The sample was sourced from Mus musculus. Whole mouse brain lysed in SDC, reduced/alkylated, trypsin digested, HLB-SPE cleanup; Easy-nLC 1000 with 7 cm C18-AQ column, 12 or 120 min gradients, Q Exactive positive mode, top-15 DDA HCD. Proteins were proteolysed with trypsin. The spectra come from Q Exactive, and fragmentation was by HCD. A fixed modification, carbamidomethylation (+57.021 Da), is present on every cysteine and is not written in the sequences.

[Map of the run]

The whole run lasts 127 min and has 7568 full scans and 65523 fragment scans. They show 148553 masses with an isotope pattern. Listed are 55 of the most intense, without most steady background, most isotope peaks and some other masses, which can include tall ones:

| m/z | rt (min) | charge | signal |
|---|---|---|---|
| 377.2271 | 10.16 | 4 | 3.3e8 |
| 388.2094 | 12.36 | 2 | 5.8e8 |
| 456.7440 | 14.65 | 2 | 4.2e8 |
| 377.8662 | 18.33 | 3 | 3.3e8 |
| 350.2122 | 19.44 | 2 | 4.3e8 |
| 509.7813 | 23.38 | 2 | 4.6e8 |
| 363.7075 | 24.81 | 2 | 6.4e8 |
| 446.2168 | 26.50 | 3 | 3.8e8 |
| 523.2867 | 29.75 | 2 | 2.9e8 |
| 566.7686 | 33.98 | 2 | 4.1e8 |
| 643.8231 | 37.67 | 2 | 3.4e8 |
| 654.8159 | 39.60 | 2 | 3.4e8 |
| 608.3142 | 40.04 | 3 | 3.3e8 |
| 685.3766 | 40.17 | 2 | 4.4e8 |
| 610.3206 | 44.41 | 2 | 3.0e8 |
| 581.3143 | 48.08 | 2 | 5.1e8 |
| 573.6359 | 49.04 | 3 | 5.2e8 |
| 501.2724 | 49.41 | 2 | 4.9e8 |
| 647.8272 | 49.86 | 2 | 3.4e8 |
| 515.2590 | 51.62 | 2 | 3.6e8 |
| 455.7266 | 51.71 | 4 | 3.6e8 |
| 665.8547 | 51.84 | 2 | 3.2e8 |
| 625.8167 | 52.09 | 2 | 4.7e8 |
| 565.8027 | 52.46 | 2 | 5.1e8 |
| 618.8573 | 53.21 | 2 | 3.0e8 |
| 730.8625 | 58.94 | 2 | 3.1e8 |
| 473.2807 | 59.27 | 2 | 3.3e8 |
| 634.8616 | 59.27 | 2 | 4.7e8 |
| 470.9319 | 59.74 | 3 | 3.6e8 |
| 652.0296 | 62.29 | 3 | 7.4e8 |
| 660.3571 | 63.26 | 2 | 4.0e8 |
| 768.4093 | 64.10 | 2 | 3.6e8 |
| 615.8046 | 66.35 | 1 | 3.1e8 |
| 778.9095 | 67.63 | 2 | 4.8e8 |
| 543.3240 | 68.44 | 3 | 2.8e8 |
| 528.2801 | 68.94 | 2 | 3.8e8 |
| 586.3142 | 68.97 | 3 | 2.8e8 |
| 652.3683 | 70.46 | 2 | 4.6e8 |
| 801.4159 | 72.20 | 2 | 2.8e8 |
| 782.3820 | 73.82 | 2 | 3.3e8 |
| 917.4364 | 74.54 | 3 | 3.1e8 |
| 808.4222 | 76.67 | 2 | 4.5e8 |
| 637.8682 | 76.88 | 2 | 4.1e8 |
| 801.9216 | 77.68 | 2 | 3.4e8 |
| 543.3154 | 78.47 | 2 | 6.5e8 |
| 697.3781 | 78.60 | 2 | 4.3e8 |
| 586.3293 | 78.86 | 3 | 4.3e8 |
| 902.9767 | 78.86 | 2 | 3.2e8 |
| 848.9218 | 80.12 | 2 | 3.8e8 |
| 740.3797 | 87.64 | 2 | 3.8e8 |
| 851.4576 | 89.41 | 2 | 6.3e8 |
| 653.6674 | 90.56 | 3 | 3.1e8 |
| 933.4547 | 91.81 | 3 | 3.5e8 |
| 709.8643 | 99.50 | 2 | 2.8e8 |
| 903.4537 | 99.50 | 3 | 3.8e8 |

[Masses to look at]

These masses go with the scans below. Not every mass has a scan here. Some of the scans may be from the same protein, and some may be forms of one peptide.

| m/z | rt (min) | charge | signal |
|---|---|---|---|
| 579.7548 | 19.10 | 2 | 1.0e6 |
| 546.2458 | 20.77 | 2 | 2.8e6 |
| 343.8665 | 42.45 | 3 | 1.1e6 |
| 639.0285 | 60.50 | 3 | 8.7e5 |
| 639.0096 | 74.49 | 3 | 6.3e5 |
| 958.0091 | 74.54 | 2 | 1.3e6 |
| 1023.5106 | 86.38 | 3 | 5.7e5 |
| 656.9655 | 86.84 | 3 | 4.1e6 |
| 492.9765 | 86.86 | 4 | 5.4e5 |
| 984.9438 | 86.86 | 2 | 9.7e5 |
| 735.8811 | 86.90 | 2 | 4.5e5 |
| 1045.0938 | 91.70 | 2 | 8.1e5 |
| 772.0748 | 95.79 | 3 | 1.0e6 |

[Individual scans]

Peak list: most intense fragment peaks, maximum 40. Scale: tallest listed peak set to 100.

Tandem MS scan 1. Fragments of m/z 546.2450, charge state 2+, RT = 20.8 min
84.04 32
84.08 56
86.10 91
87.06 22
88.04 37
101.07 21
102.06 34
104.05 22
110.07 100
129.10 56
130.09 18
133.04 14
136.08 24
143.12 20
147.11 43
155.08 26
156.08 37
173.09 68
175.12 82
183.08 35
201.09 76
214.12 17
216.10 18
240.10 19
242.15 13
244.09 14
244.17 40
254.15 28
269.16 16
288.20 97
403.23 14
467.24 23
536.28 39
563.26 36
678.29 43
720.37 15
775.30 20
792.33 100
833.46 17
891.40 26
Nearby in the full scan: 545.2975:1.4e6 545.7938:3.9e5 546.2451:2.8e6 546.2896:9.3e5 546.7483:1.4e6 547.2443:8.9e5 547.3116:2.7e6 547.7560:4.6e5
What it could be:
#1 EAVNDCDIR - almost certain
From: Disintegrin and metalloproteinase domain-containing protein 22 (Adam22, Q9R1V6)
Fragment annotation: 175.12 [y_1] | 288.20 [y_2] | 403.23 [y_3] | 563.26 [y_4] | 678.29 [y_5] | 792.33 [y_6] | 891.40 [y_7] | 201.09 [b_2] | 775.30 [y_6-NH3] | 183.08 [b_2-H2O] | 102.06 [a_1] | 173.09 [a_2] | 214.12 [internal VN] | 84.04 [imm. E-H2O] | 86.10 [imm. L/I] | 87.06 [imm. N] | 88.04 [imm. D] | 133.04 [imm. C(cam)]

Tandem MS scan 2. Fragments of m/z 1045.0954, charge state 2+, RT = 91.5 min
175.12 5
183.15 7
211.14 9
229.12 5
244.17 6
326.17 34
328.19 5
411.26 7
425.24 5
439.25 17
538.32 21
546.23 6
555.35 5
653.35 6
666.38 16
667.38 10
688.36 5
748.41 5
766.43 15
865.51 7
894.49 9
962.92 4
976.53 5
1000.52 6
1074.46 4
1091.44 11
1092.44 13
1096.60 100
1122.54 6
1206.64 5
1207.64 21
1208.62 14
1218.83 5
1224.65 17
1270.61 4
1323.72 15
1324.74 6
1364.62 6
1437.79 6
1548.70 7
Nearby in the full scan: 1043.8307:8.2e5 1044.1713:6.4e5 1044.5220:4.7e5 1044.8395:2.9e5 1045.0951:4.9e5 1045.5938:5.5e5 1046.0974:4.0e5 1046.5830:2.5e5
What it could be:
#1 LDVPLDLVQPPTITQQSPK - almost certain
From: Neuronal cell adhesion molecule (Nrcam, Q810U4)
Fragment annotation: 244.17 [y_2] | 688.36 [y_6] | 1096.60 [y_10] | 1224.65 [y_11] | 1323.72 [y_12] | 229.12 [b_2] | 328.19 [b_3] | 425.24 [b_4] | 538.32 [b_5] | 653.35 [b_6] | 766.43 [b_7] | 865.51 [b_8] | 1206.64 [y_11-H2O] | 1207.64 [y_11-NH3] | 748.41 [b_7-H2O] | 976.53 [b_9-NH3] | 183.15 [internal PL-CO] | 211.14 [internal PL] | 326.17 [internal PLD] | 439.25 [internal PLDL] | 666.38 [internal PLDLVQ]

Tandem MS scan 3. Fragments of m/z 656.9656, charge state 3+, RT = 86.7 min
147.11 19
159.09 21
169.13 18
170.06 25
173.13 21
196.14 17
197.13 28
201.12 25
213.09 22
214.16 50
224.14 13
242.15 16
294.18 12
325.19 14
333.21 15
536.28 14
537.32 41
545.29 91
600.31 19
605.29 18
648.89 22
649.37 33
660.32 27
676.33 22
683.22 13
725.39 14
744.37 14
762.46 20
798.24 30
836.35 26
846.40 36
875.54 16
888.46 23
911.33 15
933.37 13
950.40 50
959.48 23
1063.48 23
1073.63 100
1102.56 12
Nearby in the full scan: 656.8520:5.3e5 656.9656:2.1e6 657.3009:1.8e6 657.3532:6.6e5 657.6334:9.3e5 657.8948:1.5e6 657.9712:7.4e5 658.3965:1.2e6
What it could be:
#1 ISVGSDADLVIWDPDSVK + an iron(III) ion in place of three protons (+52.911 Da) (site open) - highly likely
From: Dihydropyrimidinase-related protein 2 (Dpysl2, O08553)
Fragment annotation: 147.11 [y_1] | 333.21 [y_3] | 545.29 [y_5] | 660.32 [y_6] | 846.40 [y_7] | 959.48 [y_8] | 201.12 [b_2] | 683.22 [b_7] | 798.24 [b_8] | 911.33 [b_9] | 173.13 [a_2] | 159.09 [imm. W]

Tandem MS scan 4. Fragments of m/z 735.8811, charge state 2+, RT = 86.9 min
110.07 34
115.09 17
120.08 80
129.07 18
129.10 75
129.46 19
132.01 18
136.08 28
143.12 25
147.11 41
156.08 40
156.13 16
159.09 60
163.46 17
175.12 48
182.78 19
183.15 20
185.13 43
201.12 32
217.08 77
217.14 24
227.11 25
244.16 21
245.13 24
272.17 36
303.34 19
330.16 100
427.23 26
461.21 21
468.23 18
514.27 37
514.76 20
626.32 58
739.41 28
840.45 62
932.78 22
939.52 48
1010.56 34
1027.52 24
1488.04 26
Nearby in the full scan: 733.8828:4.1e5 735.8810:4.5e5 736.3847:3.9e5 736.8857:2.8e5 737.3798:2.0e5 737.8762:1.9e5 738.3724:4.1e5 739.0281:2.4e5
What it could be:
#1 TDLMAVTLAQSLAH - almost certain
From: Disintegrin and metalloproteinase domain-containing protein 22 (Adam22, Q9R1V6)
Fragment annotation: 156.08 [y_1] | 227.11 [y_2] | 427.23 [y_4] | 626.32 [y_6] | 739.41 [y_7] | 840.45 [y_8] | 939.52 [y_9] | 1010.56 [y_10] | 217.08 [b_2] | 330.16 [b_3] | 461.21 [b_4] | 1027.52 [b_10-NH3] | 185.13 [internal LA] | 201.12 [internal VT] | 217.14 [internal LM-CO] | 245.13 [internal LM] | 110.07 [imm. H]

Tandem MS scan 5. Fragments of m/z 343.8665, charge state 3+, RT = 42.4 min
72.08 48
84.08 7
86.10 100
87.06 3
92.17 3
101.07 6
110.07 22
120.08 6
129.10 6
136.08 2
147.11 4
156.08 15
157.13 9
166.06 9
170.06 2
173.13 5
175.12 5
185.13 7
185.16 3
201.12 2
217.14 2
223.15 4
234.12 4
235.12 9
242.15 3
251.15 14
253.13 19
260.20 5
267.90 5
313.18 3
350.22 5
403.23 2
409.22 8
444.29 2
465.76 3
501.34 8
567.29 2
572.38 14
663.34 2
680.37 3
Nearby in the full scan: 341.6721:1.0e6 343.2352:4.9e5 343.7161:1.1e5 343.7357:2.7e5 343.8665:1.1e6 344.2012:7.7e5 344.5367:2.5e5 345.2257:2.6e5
What it could be:
#1 VIHLSNLPH - almost certain
From: Matrin-3 (Matr3, Q8K310)
Fragment annotation: 156.08 [y_1] | 253.13 [y_2] | 567.29 [y_5] | 680.37 [y_6] | 409.22 [y_7^2+] | 465.76 [y_8^2+] | 350.22 [b_3] | 235.12 [y_2-H2O] | 663.34 [y_6-NH3] | 185.16 [a_2] | 173.13 [internal LS-CO] | 201.12 [internal LS] | 223.15 [internal IH-CO] | 251.15 [internal IH] | 72.08 [imm. V] | 86.10 [imm. L/I] | 87.06 [imm. N] | 110.07 [imm. H]

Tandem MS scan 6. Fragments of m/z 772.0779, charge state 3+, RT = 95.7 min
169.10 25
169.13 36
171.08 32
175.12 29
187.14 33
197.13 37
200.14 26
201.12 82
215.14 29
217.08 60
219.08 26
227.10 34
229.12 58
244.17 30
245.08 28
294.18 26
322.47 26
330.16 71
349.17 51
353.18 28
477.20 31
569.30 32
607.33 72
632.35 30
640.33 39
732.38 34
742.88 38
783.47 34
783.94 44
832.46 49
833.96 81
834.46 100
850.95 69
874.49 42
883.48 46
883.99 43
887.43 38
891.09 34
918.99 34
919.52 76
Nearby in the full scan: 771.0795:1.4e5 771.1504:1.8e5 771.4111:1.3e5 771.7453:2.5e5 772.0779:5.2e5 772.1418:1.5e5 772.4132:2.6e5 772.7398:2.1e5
What it could be:
#1 TDLM[Oxidation]AVTLAQSLAHN[Deamidated]VGIISDK - about even
#2 TDLM[Oxidation]AVTLAQ[Deamidated]SLAHNVGIISDK - less likely
#3 TDLM[Oxidation]AVTLAQSLAHNVGIISDK at M+1 - less likely
From: Disintegrin and metalloproteinase domain-containing protein 22 (Adam22, Q9R1V6), if the peptide is right
Fragment annotation, taking the likeliest candidate: 349.17 [y_3] | 783.94 [y_15^2+] | 834.46 [y_16^2+] | 883.99 [y_17^2+] | 919.52 [y_18^2+] | 217.08 [b_2] | 330.16 [b_3] | 477.20 [b_4]

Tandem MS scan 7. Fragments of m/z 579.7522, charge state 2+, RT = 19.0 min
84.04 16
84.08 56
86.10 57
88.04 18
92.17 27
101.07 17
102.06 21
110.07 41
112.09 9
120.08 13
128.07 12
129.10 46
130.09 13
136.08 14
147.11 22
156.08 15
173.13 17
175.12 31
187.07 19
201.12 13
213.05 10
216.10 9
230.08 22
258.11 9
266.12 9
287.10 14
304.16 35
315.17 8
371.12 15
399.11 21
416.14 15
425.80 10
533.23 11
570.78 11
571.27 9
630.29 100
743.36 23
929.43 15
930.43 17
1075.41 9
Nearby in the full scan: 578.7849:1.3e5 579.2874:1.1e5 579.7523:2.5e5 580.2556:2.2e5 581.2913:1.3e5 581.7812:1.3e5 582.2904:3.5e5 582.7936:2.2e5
What it could be:
#1 DNGELPNDER - almost certain
From: Neuronal cell adhesion molecule (Nrcam, Q810U4)
Fragment annotation: 175.12 [y_1] | 304.16 [y_2] | 533.23 [y_4] | 630.29 [y_5] | 743.36 [y_6] | 929.43 [y_8] | 230.08 [b_2] | 287.10 [b_3] | 416.14 [b_4] | 213.05 [b_2-NH3] | 399.11 [b_4-NH3] | 88.04 [a_1] | 187.07 [internal GE] | 84.04 [imm. E-H2O] | 86.10 [imm. L/I] | 102.06 [imm. E] | 112.09 [imm. R-NH3] | 930.43 [y_8 isotope]

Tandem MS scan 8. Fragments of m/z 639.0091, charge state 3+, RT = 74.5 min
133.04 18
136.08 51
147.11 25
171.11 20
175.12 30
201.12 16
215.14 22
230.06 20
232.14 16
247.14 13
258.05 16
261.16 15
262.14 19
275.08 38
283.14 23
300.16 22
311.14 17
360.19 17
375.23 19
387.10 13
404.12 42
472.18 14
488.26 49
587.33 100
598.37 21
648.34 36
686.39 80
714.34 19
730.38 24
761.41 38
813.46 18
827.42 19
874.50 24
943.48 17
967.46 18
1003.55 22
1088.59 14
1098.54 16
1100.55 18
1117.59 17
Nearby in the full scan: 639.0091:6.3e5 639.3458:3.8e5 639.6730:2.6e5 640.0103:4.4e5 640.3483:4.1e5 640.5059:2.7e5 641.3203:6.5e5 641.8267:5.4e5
What it could be:
#1 LGELDGEITSTLVVQQGR - almost certain
From: Disintegrin and metalloproteinase domain-containing protein 22 (Adam22, Q9R1V6)
Fragment annotation: 175.12 [y_1] | 232.14 [y_2] | 360.19 [y_3] | 488.26 [y_4] | 587.33 [y_5] | 686.39 [y_6] | 1088.59 [y_10] | 171.11 [b_2] | 300.16 [b_3] | 714.34 [b_7] | 827.42 [b_8] | 1098.54 [b_11-H2O]
Apparently also in the isolation window: CNEIISWLDK, charge 2, m/z 639.31; its peaks: 147.11 [y_1] | 262.14 [y_2] | 275.08 [b_2] | 375.23 [y_3] | 404.12 [b_3] | 648.34 [y_5] | 761.41 [y_6] | 874.50 [y_7] | 1003.55 [y_8] | 1117.59 [y_9]

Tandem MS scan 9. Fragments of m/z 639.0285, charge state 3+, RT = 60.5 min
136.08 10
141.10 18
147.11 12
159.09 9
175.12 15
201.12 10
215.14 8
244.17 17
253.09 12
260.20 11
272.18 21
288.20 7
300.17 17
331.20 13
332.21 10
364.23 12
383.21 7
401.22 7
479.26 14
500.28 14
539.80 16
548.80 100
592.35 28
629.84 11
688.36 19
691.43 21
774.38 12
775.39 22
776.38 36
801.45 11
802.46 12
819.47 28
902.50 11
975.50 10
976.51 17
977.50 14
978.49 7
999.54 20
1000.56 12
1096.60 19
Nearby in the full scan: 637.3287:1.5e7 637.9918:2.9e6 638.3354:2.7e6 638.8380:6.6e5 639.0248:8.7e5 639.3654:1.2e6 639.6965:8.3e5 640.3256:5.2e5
What it could be:
#1 LLHDLVQPPTITQQSPK - almost certain
From: a variant or close relative of Neuronal cell adhesion molecule (Nrcam, Q810U4)
Fragment annotation: 147.11 [y_1] | 244.17 [y_2] | 331.20 [y_3] | 688.36 [y_6] | 801.45 [y_7] | 902.50 [y_8] | 999.54 [y_9] | 500.28 [y_9^2+] | 1096.60 [y_10] | 548.80 [y_10^2+] | 364.23 [b_3] | 479.26 [b_4] | 592.35 [b_5] | 819.47 [b_7] | 539.80 [y_10-H2O^2+] | 215.14 [internal TI] | 253.09 [internal HD] | 802.46 [y_7 isotope]

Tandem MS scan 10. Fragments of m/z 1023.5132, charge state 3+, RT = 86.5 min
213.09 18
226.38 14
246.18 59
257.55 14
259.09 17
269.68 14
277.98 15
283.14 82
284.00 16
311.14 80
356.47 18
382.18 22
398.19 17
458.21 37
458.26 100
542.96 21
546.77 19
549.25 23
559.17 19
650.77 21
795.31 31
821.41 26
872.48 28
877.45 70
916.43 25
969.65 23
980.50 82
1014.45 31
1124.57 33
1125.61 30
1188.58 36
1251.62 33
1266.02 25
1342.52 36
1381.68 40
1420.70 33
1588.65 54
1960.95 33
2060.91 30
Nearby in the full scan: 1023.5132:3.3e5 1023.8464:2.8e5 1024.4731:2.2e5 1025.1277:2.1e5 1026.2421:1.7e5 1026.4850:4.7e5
What it could be:
#1 FYFYAQTSVGPGSQITEEAITTVDEGKK at M+2 - less likely
#2 FYFYAQ[Deamidated]TSVGPGSQITEEAITTVDEGKK at M+1 - less likely
#3 FYFYAQTSVGPGSQ[Deamidated]ITEEAITTVDEGKK at M+1 - less likely
The 1 Da shift has two readings: isotope or deamidation.
From: a variant or close relative of Neuronal cell adhesion molecule (Nrcam, Q810U4), if the peptide is right
Fragment annotation, taking the likeliest candidate: 877.45 [y_8] | 1420.70 [y_13] | 980.50 [y_19^2+] | 311.14 [b_2] | 458.21 [b_3] | 283.14 [a_2] | 382.18 [internal FYA]

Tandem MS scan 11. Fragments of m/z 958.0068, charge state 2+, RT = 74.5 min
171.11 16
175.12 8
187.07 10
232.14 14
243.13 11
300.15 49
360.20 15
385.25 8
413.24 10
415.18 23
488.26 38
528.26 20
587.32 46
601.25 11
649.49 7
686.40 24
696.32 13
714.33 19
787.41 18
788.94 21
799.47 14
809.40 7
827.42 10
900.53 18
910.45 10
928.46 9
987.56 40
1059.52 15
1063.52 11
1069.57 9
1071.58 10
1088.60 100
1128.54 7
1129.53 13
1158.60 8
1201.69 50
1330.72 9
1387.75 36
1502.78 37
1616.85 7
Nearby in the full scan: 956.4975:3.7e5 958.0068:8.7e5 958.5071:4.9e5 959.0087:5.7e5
Same neutral mass as scan 8, at another charge and at about the same time. The peaks in common include that scan's b_8, y_1, y_2, y_3, y_4, y_5, y_6 and y_10.
What it could be:
#1 LGELDGEITSTLVVQQGR - almost certain
From: Disintegrin and metalloproteinase domain-containing protein 22 (Adam22, Q9R1V6)
Fragment annotation: 175.12 [y_1] | 232.14 [y_2] | 360.20 [y_3] | 488.26 [y_4] | 587.32 [y_5] | 686.40 [y_6] | 799.47 [y_7] | 900.53 [y_8] | 987.56 [y_9] | 1088.60 [y_10] | 1201.69 [y_11] | 1330.72 [y_12] | 1387.75 [y_13] | 1502.78 [y_14] | 171.11 [b_2] | 300.15 [b_3] | 413.24 [b_4] | 528.26 [b_5] | 714.33 [b_7] | 827.42 [b_8] | 928.46 [b_9] | 1071.58 [y_10-NH3] | 696.32 [b_7-H2O] | 809.40 [b_8-H2O] | 910.45 [b_9-H2O] | 187.07 [internal GE] | 243.13 [internal EL] | 415.18 [internal GELD]

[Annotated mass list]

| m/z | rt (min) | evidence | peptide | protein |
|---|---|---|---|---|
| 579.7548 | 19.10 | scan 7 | DNGELPNDER | Nrcam |
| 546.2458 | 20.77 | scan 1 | EAVNDCDIR | Adam22 |
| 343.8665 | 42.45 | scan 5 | VIHLSNLPH | Matr3 |
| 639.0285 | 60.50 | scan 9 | LLHDLVQPPTITQQSPK | a variant or close relative of Nrcam |
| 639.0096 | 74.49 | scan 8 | LGELDGEITSTLVVQQGR | Adam22 |
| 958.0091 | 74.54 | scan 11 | LGELDGEITSTLVVQQGR | Adam22 |
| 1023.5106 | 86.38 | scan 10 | FYFYAQTSVGPGSQITEEAITTVDEGKK at M+2 (only a guess) | a variant or close relative of Nrcam, if the peptide is right |
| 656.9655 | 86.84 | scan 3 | ISVGSDADLVIWDPDSVK with an iron(III) ion in place of three protons (+52.911 Da) (unlocalised) | Dpysl2 |
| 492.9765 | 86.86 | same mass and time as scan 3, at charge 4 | ISVGSDADLVIWDPDSVK, carrying an iron(III) ion in place of three protons (+52.911 Da) at an undetermined site | Dpysl2 |
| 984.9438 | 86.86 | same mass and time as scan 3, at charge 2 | ISVGSDADLVIWDPDSVK with an iron(III) ion in place of three protons (+52.911 Da); the site is not settled | Dpysl2 |
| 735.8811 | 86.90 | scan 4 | TDLMAVTLAQSLAH | Adam22 |
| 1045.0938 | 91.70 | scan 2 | LDVPLDLVQPPTITQQSPK | Nrcam |
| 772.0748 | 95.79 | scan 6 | TDLM[Oxidation]AVTLAQSLAHN[Deamidated]VGIISDK (only a guess) | Adam22, if the peptide is right |

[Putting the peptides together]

- Scans 1, 4, 8 and 11: 3 peptides of Disintegrin and metalloproteinase domain-containing protein 22 (Adam22, Q9R1V6). These scans cover residues 361-374, 503-511 and 612-629 of its 904 residues. Scan 6 may belong here too.
- Scans 2, 7 and 9: 3 peptides of Neuronal cell adhesion molecule (Nrcam, Q810U4) or of its close relatives. Scan 10 may belong here too.